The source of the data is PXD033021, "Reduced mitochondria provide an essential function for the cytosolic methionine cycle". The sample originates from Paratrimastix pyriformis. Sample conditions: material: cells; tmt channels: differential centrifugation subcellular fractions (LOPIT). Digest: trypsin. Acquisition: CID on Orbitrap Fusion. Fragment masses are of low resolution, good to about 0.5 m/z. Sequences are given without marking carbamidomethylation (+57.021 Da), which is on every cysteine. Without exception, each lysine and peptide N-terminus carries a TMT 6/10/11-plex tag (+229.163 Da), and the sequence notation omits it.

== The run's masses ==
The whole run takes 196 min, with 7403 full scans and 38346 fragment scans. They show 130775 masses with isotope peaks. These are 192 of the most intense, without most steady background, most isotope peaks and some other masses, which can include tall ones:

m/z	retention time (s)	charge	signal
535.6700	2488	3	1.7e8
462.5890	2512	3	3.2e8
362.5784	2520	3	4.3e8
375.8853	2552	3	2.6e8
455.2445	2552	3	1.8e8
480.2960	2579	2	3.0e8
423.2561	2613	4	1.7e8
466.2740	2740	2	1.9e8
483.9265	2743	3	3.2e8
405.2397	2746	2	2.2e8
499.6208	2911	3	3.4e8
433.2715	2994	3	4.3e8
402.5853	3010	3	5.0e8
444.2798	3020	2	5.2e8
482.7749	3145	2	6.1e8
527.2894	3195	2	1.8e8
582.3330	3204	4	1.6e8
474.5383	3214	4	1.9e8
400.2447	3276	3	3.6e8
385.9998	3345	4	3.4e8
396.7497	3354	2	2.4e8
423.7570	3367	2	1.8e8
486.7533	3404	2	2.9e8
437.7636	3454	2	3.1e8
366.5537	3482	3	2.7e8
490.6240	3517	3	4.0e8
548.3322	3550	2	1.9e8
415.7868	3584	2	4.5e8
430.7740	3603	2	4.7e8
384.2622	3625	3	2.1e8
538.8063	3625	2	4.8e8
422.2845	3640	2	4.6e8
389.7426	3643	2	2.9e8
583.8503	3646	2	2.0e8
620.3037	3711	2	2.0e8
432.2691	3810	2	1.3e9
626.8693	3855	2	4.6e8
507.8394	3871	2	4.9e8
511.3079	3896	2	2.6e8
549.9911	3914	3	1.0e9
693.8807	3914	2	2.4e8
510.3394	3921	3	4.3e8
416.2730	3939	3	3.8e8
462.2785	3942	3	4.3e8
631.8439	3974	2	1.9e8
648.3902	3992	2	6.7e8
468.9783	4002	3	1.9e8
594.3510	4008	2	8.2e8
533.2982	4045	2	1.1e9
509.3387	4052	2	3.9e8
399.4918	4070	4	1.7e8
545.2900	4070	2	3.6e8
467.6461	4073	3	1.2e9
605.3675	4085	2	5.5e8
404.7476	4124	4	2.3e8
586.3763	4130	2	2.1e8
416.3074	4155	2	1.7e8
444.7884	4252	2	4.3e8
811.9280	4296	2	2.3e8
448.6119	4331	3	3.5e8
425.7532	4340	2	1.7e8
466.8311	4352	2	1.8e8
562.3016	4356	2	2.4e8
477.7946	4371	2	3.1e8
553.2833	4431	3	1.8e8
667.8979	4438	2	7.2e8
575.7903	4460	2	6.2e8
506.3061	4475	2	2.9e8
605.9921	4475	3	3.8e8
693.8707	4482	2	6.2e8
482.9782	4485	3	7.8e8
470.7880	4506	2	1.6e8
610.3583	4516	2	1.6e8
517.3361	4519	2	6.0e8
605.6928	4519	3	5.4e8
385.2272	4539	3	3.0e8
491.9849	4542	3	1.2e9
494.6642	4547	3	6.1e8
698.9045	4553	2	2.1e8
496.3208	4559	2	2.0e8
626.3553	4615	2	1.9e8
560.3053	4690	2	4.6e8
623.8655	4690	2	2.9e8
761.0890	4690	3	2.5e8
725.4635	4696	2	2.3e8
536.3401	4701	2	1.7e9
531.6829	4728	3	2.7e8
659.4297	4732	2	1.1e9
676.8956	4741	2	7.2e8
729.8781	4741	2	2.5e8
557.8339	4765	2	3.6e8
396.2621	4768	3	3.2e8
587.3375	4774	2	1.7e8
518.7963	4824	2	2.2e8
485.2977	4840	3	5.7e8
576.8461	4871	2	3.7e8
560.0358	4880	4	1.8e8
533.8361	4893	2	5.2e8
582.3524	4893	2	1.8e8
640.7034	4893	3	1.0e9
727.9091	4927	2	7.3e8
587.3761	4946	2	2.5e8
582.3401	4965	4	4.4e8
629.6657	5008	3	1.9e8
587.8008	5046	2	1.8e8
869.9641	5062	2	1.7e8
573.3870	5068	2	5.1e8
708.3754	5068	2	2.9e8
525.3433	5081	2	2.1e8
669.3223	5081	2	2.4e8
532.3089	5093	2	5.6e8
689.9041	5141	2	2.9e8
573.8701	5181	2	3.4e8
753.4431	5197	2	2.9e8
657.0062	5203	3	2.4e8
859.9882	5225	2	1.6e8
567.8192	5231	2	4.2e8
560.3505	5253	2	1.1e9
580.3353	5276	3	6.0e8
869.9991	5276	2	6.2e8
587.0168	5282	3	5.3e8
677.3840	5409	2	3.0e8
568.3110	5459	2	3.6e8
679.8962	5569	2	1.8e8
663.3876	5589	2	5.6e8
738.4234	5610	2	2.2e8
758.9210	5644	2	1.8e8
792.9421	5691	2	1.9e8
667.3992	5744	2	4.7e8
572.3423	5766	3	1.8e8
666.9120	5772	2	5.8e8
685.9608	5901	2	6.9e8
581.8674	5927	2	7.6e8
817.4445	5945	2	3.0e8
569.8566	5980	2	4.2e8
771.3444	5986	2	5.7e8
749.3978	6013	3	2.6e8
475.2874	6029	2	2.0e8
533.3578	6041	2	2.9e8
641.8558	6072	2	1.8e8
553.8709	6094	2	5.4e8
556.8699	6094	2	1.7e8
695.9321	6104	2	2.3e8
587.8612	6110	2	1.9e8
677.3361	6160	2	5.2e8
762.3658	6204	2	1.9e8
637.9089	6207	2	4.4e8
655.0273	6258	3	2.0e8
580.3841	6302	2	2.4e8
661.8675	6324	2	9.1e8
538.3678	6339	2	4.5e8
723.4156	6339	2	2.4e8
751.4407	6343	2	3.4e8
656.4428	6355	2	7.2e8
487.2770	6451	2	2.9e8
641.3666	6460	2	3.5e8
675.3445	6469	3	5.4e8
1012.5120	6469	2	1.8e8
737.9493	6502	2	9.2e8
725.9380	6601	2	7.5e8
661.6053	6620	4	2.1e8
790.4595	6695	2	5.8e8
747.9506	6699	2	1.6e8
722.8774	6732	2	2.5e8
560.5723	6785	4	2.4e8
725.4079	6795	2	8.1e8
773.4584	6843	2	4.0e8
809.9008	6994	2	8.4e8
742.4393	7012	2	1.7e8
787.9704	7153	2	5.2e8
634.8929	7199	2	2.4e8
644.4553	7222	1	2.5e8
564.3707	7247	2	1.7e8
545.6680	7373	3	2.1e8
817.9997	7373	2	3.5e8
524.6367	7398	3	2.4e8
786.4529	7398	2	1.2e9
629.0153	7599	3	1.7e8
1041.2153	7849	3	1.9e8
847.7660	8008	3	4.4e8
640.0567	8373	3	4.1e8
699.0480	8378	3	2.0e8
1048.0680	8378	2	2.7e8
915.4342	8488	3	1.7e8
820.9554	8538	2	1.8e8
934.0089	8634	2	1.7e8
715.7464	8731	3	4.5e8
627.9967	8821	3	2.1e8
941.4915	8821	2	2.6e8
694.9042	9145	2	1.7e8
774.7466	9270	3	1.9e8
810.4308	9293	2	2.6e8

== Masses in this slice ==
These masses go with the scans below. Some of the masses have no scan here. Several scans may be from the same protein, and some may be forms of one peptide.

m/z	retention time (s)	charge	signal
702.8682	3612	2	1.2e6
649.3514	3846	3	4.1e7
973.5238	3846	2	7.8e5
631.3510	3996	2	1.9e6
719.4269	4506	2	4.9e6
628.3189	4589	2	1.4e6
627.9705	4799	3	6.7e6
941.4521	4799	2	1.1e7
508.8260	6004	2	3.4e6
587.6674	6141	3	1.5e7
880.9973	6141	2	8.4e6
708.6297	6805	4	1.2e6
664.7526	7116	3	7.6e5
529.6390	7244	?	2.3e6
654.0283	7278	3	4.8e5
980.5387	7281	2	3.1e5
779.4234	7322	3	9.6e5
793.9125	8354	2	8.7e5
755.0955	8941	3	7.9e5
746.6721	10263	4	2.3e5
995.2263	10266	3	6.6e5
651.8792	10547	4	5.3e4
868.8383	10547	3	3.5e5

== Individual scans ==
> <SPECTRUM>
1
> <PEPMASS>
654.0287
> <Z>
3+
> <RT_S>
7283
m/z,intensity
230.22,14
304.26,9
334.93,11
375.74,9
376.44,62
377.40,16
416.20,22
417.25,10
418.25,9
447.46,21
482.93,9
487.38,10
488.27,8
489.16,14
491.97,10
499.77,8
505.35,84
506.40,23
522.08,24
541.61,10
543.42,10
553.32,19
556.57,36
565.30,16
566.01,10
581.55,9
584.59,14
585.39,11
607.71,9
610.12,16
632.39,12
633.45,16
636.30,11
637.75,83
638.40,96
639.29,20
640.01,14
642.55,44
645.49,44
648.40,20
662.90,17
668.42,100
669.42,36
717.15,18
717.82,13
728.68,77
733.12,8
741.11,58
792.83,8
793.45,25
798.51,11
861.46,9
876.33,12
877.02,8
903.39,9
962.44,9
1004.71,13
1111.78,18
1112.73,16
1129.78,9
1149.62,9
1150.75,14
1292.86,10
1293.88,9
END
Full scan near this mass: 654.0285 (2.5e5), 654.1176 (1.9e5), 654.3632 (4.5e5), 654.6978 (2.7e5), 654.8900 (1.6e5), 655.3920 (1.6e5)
Fragment ions:
376.44,y(1)
505.35,y(2)
668.42,y(3)
334.93,y(3)(2+)
638.40,y(8)(2+)
584.59,b(3)
798.51,b(5)
522.08,b(7)(2+)
1129.78,b(8)
565.30,b(8)(2+)
1292.86,b(9)
728.68,b(10)(2+)
792.83,b(11)(2+)
487.38,y(2)-H2O
556.57,a(3) or b(8)-H2O(2+)
648.40,p-H2O(3+)
377.40,y(1) M+1
506.40,y(2) M+1
669.42,y(3) M+1
1293.88,b(9) M+1
Hits:
- LQLTLDESYYEK	high
Source protein: Serine/threonine-protein kinase TOR (PAPYR_2437, A0ABQ8USE4)

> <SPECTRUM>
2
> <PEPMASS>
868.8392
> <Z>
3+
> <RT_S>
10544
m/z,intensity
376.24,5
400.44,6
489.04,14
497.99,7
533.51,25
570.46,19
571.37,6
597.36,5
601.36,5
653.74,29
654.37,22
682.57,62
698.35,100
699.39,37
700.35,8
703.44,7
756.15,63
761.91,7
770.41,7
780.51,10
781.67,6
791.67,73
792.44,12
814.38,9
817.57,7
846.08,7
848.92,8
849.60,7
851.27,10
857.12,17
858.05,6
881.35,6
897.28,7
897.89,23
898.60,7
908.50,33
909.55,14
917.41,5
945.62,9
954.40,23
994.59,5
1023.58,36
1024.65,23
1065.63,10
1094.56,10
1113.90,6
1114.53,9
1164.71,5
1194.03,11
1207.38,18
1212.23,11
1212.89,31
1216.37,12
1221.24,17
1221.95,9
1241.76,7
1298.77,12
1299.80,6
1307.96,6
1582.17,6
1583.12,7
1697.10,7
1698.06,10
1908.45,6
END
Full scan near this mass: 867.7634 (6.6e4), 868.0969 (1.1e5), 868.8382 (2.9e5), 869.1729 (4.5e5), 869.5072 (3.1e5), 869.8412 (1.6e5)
Fragment ions:
601.36,y(5)
698.35,y(6)
908.50,y(8)
1023.58,y(9)
1094.56,y(10)
1241.76,y(11)
1298.77,y(12)
770.41,y(14)(2+)
400.44,b(2)
570.46,b(4)
780.51,b(6)
994.59,b(8)
533.51,b(9)(2+)
1194.03,b(10)
653.74,b(11)(2+)
682.57,b(12)(2+)
756.15,b(13)(2+)
1582.17,b(14)
791.67,b(14)(2+)
1697.10,b(15)
848.92,b(15)(2+)
897.89,b(16)(2+)
954.40,b(17)(2+)
1065.63,b(9) or y(20)-H2O(2+)
571.37,b(4) M+1
699.39,y(6) M+1
781.67,b(6) M+1
909.55,y(8) M+1
1024.65,y(9) M+1
1299.80,y(12) M+1
1583.12,b(14) M+1
Hits:
- AVGLPITLAQLGFADPLPPDTIR	very high
Source protein: Glycerol dehydrogenase (PAPYR_6299, A0ABQ8UFL2)

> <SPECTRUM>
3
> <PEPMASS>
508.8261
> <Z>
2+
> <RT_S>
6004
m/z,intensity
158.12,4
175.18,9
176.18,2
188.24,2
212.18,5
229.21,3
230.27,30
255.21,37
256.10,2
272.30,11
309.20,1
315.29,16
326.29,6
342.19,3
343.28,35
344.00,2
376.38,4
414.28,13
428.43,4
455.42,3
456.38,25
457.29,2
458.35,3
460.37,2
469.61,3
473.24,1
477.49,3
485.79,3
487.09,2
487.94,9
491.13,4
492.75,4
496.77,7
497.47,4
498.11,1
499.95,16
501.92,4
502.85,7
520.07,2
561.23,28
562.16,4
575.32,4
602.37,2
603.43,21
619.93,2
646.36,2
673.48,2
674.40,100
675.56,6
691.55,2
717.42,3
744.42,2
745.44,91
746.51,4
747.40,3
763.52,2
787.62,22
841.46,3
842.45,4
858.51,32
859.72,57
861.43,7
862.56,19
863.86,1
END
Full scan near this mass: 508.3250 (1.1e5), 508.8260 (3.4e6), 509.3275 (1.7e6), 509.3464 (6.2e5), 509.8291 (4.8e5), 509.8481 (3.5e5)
Fragment ions:
175.18,y(1)
272.30,y(2)
414.28,y(4)
561.23,y(5)
674.40,y(6)
456.38,b(2)
603.43,b(3)
745.44,b(5)
842.45,b(6)
158.12,y(1)-NH3
255.21,y(2)-NH3
326.29,y(3)-NH3
315.29,a(1)
428.43,a(2)
343.28,b(1) or y(3)
499.95,p-H2O(2+)
457.29,b(2) M+1
562.16,y(5) M+1
675.56,y(6) M+1
746.51,b(5) M+1
Hits:
- LLFAAPR	very high
Source protein: Beta-lactamase (PAPYR_4976, A0ABQ8UL67)

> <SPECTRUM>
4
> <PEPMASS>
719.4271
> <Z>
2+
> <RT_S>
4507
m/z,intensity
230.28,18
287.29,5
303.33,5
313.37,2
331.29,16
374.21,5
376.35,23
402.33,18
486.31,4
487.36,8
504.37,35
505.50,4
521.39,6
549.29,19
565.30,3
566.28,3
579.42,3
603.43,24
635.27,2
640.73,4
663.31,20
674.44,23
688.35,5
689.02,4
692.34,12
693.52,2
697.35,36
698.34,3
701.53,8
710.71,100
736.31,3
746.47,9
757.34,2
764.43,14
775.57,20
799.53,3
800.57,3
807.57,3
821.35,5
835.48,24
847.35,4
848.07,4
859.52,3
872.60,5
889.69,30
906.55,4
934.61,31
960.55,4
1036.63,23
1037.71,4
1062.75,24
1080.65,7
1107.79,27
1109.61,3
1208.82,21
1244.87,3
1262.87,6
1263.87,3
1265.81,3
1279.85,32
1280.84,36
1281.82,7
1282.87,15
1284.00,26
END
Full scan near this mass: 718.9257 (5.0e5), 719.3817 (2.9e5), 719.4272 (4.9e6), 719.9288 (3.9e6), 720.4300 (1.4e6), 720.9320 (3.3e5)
Fragment ions:
376.35,y(1)
504.37,y(2)
603.43,y(3)
674.44,y(4)
775.57,y(5)
889.69,y(6)
1036.63,y(7)
1107.79,y(8)
331.29,b(1)
402.33,b(2)
549.29,b(3)
663.31,b(4)
764.43,b(5)
835.48,b(6)
934.61,b(7)
1062.75,b(8)
486.31,y(2)-H2O
487.36,y(2)-NH3
872.60,y(6)-NH3
746.47,b(5)-H2O
303.33,a(1)
374.21,a(2)
521.39,a(3)
807.57,a(6)
906.55,a(7)
710.71,p-H2O(2+)
505.50,y(2) M+1
1037.71,y(7) M+1
Hits:
- TAFNTAVQK	very high
Source protein: Beta-lactamase (PAPYR_4976, A0ABQ8UL67)

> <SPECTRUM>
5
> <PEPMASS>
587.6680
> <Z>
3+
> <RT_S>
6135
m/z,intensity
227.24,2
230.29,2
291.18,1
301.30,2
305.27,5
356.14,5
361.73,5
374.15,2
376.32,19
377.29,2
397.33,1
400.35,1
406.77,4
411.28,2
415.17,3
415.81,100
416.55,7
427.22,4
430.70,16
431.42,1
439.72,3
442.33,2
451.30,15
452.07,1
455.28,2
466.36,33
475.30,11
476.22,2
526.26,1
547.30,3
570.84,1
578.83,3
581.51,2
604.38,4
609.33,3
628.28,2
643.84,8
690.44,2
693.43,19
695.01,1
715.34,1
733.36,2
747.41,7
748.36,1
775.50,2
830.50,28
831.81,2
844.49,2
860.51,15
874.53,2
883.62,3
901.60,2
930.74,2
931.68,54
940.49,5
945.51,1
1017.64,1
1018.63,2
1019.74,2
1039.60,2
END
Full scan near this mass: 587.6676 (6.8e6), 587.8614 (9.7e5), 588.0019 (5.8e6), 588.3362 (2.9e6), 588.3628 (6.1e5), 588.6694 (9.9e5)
Fragment ions:
376.32,y(1)
475.30,y(2)
604.38,y(3)
830.50,y(5)
415.81,y(5)(2+)
451.30,y(6)(2+)
747.41,b(5)
860.51,b(6)
430.70,b(6)(2+)
931.68,b(7)
466.36,b(7)(2+)
643.84,b(10)(2+)
693.43,b(11)(2+)
883.62,y(6)-H2O
377.29,y(1) M+1
476.22,y(2) M+1
748.36,b(5) M+1
Hits:
- MTVEGIAPEEVK	very high
Source protein: Aminoacyl tRNA synthase complex-interacting multifunctional protein 1 (PAPYR_3929, A0ABQ8UN33)

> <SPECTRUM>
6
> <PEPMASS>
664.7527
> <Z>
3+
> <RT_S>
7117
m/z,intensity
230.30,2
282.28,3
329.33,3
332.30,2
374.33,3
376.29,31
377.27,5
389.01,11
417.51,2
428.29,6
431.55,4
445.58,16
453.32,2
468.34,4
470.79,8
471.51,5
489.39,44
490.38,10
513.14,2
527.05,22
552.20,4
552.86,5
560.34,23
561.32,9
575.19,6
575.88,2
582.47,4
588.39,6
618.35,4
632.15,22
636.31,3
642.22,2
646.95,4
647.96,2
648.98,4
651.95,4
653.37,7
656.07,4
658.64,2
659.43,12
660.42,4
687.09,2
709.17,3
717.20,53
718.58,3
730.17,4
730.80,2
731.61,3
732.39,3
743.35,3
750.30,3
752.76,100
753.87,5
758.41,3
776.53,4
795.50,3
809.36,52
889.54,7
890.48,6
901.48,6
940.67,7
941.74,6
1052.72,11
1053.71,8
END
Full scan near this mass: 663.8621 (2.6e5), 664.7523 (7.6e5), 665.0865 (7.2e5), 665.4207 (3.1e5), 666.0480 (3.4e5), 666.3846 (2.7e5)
Fragment ions:
376.29,y(1)
489.39,y(2)
560.34,y(3)
659.43,y(4)
940.67,y(7)
470.79,y(7)(2+)
776.53,b(5)
389.01,b(5)(2+)
889.54,b(6)
445.58,b(6)(2+)
1052.72,b(7)
527.05,b(7)(2+)
632.15,b(9)(2+)
717.20,b(11)(2+)
752.76,b(12)(2+)
809.36,b(13)(2+)
758.41,b(5)-H2O
377.27,y(1) M+1
490.38,y(2) M+1
561.32,y(3) M+1
660.42,y(4) M+1
1053.71,b(7) M+1
Hits:
- HPQALIYPLAVAIK	very high
Source protein: Serine/threonine-protein kinase TOR (PAPYR_2437, A0ABQ8USE4)

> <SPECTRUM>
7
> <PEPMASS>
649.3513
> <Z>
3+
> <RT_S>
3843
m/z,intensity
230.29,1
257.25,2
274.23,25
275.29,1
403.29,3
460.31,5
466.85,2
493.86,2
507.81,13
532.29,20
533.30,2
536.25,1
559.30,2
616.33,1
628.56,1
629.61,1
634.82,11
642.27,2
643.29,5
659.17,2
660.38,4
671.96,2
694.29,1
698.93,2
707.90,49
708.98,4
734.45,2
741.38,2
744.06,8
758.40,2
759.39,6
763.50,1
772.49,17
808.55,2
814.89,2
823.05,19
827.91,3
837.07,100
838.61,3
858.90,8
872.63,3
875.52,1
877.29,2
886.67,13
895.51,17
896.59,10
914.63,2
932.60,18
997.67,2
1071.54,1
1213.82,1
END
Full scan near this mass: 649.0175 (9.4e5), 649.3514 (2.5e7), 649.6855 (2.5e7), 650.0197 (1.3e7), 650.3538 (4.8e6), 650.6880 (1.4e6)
Fragment ions:
274.23,y(2)
403.29,y(3)
532.29,y(4)
734.45,y(6)
932.60,y(8)
744.06,y(13)(2+)
808.55,y(14)(2+)
460.31,b(2)
559.30,b(3)
660.38,b(4)
759.39,b(5)
507.81,b(7)(2+)
707.90,b(11)(2+)
772.49,b(12)(2+)
837.07,b(13)(2+)
886.67,b(14)(2+)
634.82,y(11)-H2O(2+)
997.67,b(7)-NH3
698.93,b(11)-H2O(2+)
827.91,b(13)-H2O(2+)
533.30,y(4) M+1
Hits:
- TEVTVVRPTSDEEVR	very high
Source protein: Aminoacyl tRNA synthase complex-interacting multifunctional protein 1 (PAPYR_3929, A0ABQ8UN33)

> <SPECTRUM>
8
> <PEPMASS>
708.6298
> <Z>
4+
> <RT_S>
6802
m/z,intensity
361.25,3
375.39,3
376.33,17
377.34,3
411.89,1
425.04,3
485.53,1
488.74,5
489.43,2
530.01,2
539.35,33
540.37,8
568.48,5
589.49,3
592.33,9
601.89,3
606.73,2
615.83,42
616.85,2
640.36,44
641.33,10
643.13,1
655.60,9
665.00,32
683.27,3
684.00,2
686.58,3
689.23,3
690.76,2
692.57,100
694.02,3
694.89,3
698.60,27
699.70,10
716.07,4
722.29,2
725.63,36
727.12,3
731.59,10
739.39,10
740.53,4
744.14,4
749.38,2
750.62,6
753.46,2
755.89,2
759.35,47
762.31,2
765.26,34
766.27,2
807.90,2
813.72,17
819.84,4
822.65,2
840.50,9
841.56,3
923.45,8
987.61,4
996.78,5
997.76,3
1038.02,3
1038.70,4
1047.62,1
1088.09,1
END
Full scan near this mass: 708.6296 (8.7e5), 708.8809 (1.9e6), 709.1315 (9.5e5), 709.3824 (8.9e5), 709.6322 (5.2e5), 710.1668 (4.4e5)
Fragment ions:
376.33,y(1)
539.35,y(2)
640.36,y(3)
739.39,y(4)
840.50,y(5)
987.61,y(6)
749.38,b(4)
375.39,b(4)(2+)
488.74,b(6)(2+)
601.89,b(8)(2+)
592.33,b(13)(3+)
923.45,b(14)(2+)
615.83,b(14)(3+)
665.00,b(15)(3+)
698.60,b(16)(3+)
731.59,b(17)(3+)
765.26,b(18)(3+)
1038.02,b(16)-H2O(2+)
377.34,y(1) M+1
540.37,y(2) M+1
641.33,y(3) M+1
740.53,y(4) M+1
841.56,y(5) M+1
Hits:
- VWPHVQPEFHTDAAFTVTYK	very high
Source protein: Aminoacyl tRNA synthase complex-interacting multifunctional protein 1 (PAPYR_3929, A0ABQ8UN33)

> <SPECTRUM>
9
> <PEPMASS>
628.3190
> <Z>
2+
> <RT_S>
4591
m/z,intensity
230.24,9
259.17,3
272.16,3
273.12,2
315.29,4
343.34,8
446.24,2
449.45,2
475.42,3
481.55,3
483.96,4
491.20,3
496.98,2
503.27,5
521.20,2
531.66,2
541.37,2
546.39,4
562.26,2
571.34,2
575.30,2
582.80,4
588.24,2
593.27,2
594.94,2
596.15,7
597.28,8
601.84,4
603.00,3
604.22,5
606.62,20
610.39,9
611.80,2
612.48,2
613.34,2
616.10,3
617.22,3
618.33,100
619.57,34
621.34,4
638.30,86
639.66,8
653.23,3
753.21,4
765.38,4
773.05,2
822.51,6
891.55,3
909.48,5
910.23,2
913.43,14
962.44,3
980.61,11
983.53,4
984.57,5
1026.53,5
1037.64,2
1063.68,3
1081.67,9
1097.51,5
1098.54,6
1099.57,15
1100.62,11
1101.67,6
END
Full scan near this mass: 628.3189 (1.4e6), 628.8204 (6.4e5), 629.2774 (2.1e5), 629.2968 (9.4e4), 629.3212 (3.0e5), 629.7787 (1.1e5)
Fragment ions:
491.20,y(5)
638.30,y(6)
913.43,y(8)
343.34,b(1)
503.27,b(2)
618.33,b(3)
765.38,b(4)
822.51,b(5)
909.48,b(6)
980.61,b(7)
1081.67,b(8)
259.17,y(2)-NH3
621.34,y(6)-NH3
891.55,b(6)-H2O
962.44,b(7)-H2O
1063.68,b(8)-H2O
315.29,a(1)
475.42,a(2)
Hits:
- LCDFGSATR	very high
Source protein: non-specific serine/threonine protein kinase (PAPYR_7369, A0ABQ8UGD7)

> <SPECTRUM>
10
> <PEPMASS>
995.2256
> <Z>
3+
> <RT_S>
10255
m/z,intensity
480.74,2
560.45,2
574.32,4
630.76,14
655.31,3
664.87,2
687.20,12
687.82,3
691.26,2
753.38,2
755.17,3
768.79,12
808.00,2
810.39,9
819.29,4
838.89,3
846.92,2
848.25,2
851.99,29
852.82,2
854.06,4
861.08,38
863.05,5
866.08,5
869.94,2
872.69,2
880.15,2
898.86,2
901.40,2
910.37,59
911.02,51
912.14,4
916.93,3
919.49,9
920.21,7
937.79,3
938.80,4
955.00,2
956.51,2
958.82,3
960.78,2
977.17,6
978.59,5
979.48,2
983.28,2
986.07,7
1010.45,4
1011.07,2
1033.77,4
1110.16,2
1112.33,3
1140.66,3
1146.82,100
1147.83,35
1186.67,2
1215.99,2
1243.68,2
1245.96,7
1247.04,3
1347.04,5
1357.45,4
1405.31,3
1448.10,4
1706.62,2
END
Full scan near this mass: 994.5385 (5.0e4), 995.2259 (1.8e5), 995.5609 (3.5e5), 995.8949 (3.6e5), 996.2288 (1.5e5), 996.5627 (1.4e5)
Fragment ions:
768.79,y(7)
1146.82,y(11)
1245.96,y(12)
1347.04,y(13)
1448.10,y(14)
919.49,y(17)(2+)
630.76,b(8)(2+)
960.78,y(9)-H2O
910.37,y(17)-H2O(2+)
861.08,b(12)-H2O(2+)
1247.04,y(12) M+1
Hits:
- YFDNIQHILYTTVPAPLQAALLPR	very high
Source protein: Aminoacyl tRNA synthase complex-interacting multifunctional protein 1 (PAPYR_3929, A0ABQ8UN33)

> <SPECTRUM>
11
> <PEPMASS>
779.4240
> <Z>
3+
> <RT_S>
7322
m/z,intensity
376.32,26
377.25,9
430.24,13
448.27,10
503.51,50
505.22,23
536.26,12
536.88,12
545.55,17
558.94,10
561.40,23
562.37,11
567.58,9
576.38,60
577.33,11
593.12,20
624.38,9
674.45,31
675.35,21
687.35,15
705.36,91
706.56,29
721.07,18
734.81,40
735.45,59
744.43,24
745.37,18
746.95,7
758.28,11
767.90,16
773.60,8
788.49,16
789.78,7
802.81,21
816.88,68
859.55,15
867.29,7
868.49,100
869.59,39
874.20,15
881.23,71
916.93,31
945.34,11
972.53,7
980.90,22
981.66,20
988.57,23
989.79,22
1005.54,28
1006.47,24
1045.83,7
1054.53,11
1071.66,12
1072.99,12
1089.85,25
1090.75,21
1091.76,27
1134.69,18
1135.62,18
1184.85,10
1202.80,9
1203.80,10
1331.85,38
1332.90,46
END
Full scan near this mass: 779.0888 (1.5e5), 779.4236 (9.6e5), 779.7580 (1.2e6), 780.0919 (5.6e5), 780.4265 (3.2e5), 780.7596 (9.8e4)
Fragment ions:
376.32,y(1)
505.22,y(2)
576.38,y(3)
705.36,y(4)
868.49,y(5)
1005.54,y(6)
503.51,y(6)(2+)
1134.69,y(7)
624.38,y(8)(2+)
945.34,y(14)(2+)
448.27,b(2)
561.40,b(3)
674.45,b(4)
788.49,b(5)
859.55,b(6)
988.57,b(7)
545.55,b(8)(2+)
1202.80,b(9)
1331.85,b(10)
734.81,b(11)(2+)
816.88,b(12)(2+)
881.23,b(13)(2+)
916.93,b(14)(2+)
1071.66,b(8)-H2O
430.24,b(2)-H2O or b(6)(2+)
980.90,b(15)(2+) or y(15)(2+)
773.60,p-H2O(3+)
562.37,b(3) M+1
577.33,y(3) M+1
706.56,y(4) M+1
869.59,y(5) M+1
Hits:
- FALINAETIEHYEAEK	very high
Source protein: Serine/threonine-protein kinase TOR (PAPYR_2437, A0ABQ8USE4)

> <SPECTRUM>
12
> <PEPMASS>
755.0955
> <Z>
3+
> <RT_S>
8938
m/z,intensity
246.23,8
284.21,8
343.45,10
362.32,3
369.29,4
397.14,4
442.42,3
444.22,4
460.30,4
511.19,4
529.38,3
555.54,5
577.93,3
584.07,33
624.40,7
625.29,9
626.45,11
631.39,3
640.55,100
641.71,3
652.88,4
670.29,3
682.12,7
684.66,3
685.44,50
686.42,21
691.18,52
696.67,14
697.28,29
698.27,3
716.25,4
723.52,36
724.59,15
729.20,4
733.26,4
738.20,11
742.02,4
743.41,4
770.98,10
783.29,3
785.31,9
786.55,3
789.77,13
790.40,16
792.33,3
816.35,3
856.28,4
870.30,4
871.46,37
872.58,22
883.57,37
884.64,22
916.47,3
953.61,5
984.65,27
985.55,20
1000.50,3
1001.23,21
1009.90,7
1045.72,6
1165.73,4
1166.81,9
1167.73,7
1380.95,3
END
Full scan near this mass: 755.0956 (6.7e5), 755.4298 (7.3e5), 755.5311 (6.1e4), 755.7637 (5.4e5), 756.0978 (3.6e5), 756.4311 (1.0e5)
Fragment ions:
246.23,y(2)
460.30,y(4)
685.44,y(6)
871.46,y(8)
984.65,y(9)
577.93,y(11)(2+)
691.18,y(13)(2+)
770.98,y(14)(2+)
624.40,b(4)
723.52,b(5)
883.57,b(6)
1166.81,b(9)
584.07,b(9)(2+)
640.55,b(10)(2+)
697.28,b(11)(2+)
790.40,b(13)(2+)
631.39,b(10)-H2O(2+)
343.45,y(6)(2+) or b(1)
686.42,y(6) M+1
724.59,b(5) M+1
872.58,y(8) M+1
884.64,b(6) M+1
985.55,y(9) M+1
1167.73,b(9) M+1
Hits:
- LPALVCPEGILDAPQTIAR	very high
Source protein: Aminoacyl tRNA synthase complex-interacting multifunctional protein 1 (PAPYR_3929, A0ABQ8UN33)

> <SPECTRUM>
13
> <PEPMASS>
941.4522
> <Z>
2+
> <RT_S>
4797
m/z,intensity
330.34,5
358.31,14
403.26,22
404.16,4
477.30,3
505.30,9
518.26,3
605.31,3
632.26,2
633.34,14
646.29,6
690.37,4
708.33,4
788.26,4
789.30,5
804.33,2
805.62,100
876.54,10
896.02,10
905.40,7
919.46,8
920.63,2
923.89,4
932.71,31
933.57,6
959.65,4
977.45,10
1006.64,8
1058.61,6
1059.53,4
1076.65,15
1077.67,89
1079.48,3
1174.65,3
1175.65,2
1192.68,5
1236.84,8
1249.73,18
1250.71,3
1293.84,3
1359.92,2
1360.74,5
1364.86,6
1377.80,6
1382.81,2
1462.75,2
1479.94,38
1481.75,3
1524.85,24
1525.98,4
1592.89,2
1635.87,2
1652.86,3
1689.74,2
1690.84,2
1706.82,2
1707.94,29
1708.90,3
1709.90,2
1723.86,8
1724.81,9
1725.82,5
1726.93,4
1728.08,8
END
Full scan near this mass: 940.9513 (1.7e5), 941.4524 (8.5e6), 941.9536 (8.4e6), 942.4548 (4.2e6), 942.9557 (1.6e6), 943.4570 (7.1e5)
Fragment ions:
403.26,y(3)
518.26,y(4)
646.29,y(6)
905.40,y(8)
1006.64,y(9)
1077.67,y(10)
1192.68,y(11)
1249.73,y(12)
1377.80,y(13)
1524.85,y(14)
358.31,b(1)
505.30,b(2)
633.34,b(3)
690.37,b(4)
805.62,b(5)
876.54,b(6)
977.45,b(7)
1076.65,b(8)
1236.84,b(9)
1293.84,b(10)
1364.86,b(11)
1479.94,b(12)
1592.89,b(13)
1707.94,b(14)
789.30,y(7)-NH3
1174.65,y(11)-H2O
1359.92,y(13)-H2O
1360.74,y(13)-NH3
959.65,b(7)-H2O
1058.61,b(8)-H2O
1462.75,b(12)-NH3
330.34,a(1)
477.30,a(2)
932.71,p-H2O(2+)
404.16,y(3) M+1
1250.71,y(12) M+1
1525.98,y(14) M+1
1708.90,b(14) M+1
Hits:
- QFQGDATVCGADIDR	very high
Source protein: Glycoside hydrolase family 25 protein (PAPYR_7846, A0ABQ8UC13)

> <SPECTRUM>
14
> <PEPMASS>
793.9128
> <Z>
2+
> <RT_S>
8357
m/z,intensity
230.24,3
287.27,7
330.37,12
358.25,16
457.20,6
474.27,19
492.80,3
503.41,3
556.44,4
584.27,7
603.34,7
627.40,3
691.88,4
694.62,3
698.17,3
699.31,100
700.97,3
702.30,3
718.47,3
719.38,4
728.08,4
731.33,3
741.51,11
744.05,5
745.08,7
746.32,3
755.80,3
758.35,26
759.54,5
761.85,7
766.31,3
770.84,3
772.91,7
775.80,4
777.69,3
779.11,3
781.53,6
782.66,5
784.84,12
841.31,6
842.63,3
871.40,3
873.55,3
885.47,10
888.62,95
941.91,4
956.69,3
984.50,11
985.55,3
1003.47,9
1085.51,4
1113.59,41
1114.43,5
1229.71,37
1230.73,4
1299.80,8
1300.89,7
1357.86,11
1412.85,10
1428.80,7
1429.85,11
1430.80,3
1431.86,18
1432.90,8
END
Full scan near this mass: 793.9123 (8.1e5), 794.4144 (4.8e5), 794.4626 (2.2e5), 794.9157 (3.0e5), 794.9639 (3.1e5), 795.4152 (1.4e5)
Fragment ions:
474.27,y(3)
603.34,y(4)
702.30,y(5)
888.62,y(6)
1003.47,y(7)
1229.71,y(9)
287.27,b(1)
358.25,b(2)
584.27,b(4)
699.31,b(5)
885.47,b(6)
984.50,b(7)
1113.59,b(8)
1299.80,b(9)
1412.85,b(10)
457.20,y(3)-NH3
871.40,y(6)-NH3
330.37,a(2)
556.44,a(4)
784.84,p-H2O(2+)
1230.73,y(9) M+1
1300.89,b(9) M+1
Hits:
- GAPEDWVEWLR	very high
Source protein: Serine/threonine-protein kinase TOR (PAPYR_2437, A0ABQ8USE4)

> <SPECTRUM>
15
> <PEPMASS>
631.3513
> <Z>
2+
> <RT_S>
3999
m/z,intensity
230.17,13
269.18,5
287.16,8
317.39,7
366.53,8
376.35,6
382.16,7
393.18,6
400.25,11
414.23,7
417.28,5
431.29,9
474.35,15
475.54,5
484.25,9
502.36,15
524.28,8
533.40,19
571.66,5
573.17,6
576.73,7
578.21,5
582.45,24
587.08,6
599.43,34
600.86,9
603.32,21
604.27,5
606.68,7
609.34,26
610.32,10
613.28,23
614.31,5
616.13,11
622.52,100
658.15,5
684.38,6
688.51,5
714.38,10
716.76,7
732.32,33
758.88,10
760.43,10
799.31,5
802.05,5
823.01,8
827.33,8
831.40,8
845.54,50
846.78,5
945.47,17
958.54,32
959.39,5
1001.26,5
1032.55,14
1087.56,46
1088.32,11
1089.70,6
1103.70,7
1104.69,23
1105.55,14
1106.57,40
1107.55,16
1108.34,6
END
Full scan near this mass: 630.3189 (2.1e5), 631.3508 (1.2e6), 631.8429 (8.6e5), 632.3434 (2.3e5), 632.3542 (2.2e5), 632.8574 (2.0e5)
Fragment ions:
417.28,y(3)
760.43,y(6)
831.40,y(7)
945.47,y(8)
431.29,b(2)
502.36,b(3)
732.32,b(5)
845.54,b(6)
958.54,b(7)
1087.56,b(8)
287.16,y(2)-NH3
400.25,y(3)-NH3
414.23,b(2)-NH3
484.25,b(3)-H2O
613.28,b(4)-H2O
714.38,b(5)-H2O
474.35,a(3)
603.32,a(4)
622.52,p-H2O(2+)
959.39,b(7) M+1
Hits:
- SNAETILER	very high
Source protein: Serine/threonine-protein kinase TOR (PAPYR_2437, A0ABQ8USE4)

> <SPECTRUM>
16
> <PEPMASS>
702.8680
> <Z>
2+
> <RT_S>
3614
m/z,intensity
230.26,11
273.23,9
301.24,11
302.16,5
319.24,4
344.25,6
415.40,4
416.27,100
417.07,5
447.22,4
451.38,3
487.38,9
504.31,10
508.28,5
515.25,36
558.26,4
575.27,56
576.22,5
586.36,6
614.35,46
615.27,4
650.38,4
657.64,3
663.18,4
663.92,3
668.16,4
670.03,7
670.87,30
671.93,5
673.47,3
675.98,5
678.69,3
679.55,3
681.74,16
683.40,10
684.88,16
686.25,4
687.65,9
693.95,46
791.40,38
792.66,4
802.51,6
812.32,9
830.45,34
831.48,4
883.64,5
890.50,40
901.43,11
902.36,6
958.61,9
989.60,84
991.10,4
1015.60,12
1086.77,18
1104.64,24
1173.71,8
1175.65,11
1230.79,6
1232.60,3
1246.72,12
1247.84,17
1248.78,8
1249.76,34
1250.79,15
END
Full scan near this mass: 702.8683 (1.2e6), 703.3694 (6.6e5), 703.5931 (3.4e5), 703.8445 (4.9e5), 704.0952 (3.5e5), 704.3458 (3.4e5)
Fragment ions:
319.24,y(3)
447.22,y(5)
504.31,y(6)
575.27,y(7)
791.40,y(9)
890.50,y(10)
989.60,y(11)
1104.64,y(12)
301.24,b(1)
416.27,b(2)
515.25,b(3)
614.35,b(4)
830.45,b(6)
901.43,b(7)
958.61,b(8)
1015.60,b(9)
1173.71,b(11)
1230.79,b(12)
558.26,y(7)-NH3
683.40,b(5)-H2O
883.64,b(7)-H2O
273.23,a(1)
487.38,a(3)
586.36,a(4)
673.47,a(5)
802.51,a(6)
693.95,p-H2O(2+)
417.07,b(2) M+1
576.22,y(7) M+1
615.27,b(4) M+1
831.48,b(6) M+1
902.36,b(7) M+1
Hits:
- ADVVSEAGGASGR	very high
Source protein: Serine/threonine-protein kinase TOR (PAPYR_2437, A0ABQ8USE4)

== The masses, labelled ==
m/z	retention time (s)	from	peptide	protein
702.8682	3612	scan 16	ADVVSEAGGASGR	Serine/threonine-protein kinase TOR (A0ABQ8USE4)
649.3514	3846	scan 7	TEVTVVRPTSDEEVR	Aminoacyl tRNA synthase complex-interacting multifunctional protein 1 (A0ABQ8UN33)
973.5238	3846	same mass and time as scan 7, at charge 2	TEVTVVRPTSDEEVR	Aminoacyl tRNA synthase complex-interacting multifunctional protein 1 (A0ABQ8UN33)
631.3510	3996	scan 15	SNAETILER	Serine/threonine-protein kinase TOR (A0ABQ8USE4)
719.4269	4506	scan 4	TAFNTAVQK	Beta-lactamase (A0ABQ8UL67)
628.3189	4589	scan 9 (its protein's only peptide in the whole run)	LCDFGSATR	non-specific serine/threonine protein kinase (A0ABQ8UGD7) (rests on one peptide)
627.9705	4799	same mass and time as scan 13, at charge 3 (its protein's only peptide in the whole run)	QFQGDATVCGADIDR	Glycoside hydrolase family 25 protein (A0ABQ8UC13) (rests on one peptide)
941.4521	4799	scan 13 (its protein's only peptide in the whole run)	QFQGDATVCGADIDR	Glycoside hydrolase family 25 protein (A0ABQ8UC13) (rests on one peptide)
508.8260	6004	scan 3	LLFAAPR	Beta-lactamase (A0ABQ8UL67)
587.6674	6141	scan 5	MTVEGIAPEEVK	Aminoacyl tRNA synthase complex-interacting multifunctional protein 1 (A0ABQ8UN33)
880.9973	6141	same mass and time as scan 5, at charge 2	MTVEGIAPEEVK	Aminoacyl tRNA synthase complex-interacting multifunctional protein 1 (A0ABQ8UN33)
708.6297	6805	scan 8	VWPHVQPEFHTDAAFTVTYK	Aminoacyl tRNA synthase complex-interacting multifunctional protein 1 (A0ABQ8UN33)
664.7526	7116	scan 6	HPQALIYPLAVAIK	Serine/threonine-protein kinase TOR (A0ABQ8USE4)
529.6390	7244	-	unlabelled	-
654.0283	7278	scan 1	LQLTLDESYYEK	Serine/threonine-protein kinase TOR (A0ABQ8USE4)
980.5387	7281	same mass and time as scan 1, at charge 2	LQLTLDESYYEK	Serine/threonine-protein kinase TOR (A0ABQ8USE4)
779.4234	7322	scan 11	FALINAETIEHYEAEK	Serine/threonine-protein kinase TOR (A0ABQ8USE4)
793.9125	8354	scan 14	GAPEDWVEWLR	Serine/threonine-protein kinase TOR (A0ABQ8USE4)
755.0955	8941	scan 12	LPALVCPEGILDAPQTIAR	Aminoacyl tRNA synthase complex-interacting multifunctional protein 1 (A0ABQ8UN33)
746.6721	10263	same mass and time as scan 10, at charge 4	YFDNIQHILYTTVPAPLQAALLPR	Aminoacyl tRNA synthase complex-interacting multifunctional protein 1 (A0ABQ8UN33)
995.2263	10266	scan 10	YFDNIQHILYTTVPAPLQAALLPR	Aminoacyl tRNA synthase complex-interacting multifunctional protein 1 (A0ABQ8UN33)
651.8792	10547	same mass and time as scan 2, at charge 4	AVGLPITLAQLGFADPLPPDTIR	Glycerol dehydrogenase (A0ABQ8UFL2)
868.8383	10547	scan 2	AVGLPITLAQLGFADPLPPDTIR	Glycerol dehydrogenase (A0ABQ8UFL2)

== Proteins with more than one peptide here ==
- Scans 1, 6, 11, 14, 15 and 16: 6 peptides of Serine/threonine-protein kinase TOR (PAPYR_2437, A0ABQ8USE4). These scans cover residues 508-520, 1343-1353, 1542-1553, 1883-1898, 1997-2010 and 2018-2026 of its 2046 residues.
- Scans 3 and 4: 2 peptides of Beta-lactamase (PAPYR_4976, A0ABQ8UL67). These scans cover residues 327-333 and 398-406 of its 411 residues.
- Scans 5, 7, 8, 10 and 12: 5 peptides of Aminoacyl tRNA synthase complex-interacting multifunctional protein 1 (PAPYR_3929, A0ABQ8UN33). These scans cover residues 30-44, 52-70, 168-191, 407-418 and 424-443 of its 1817 residues.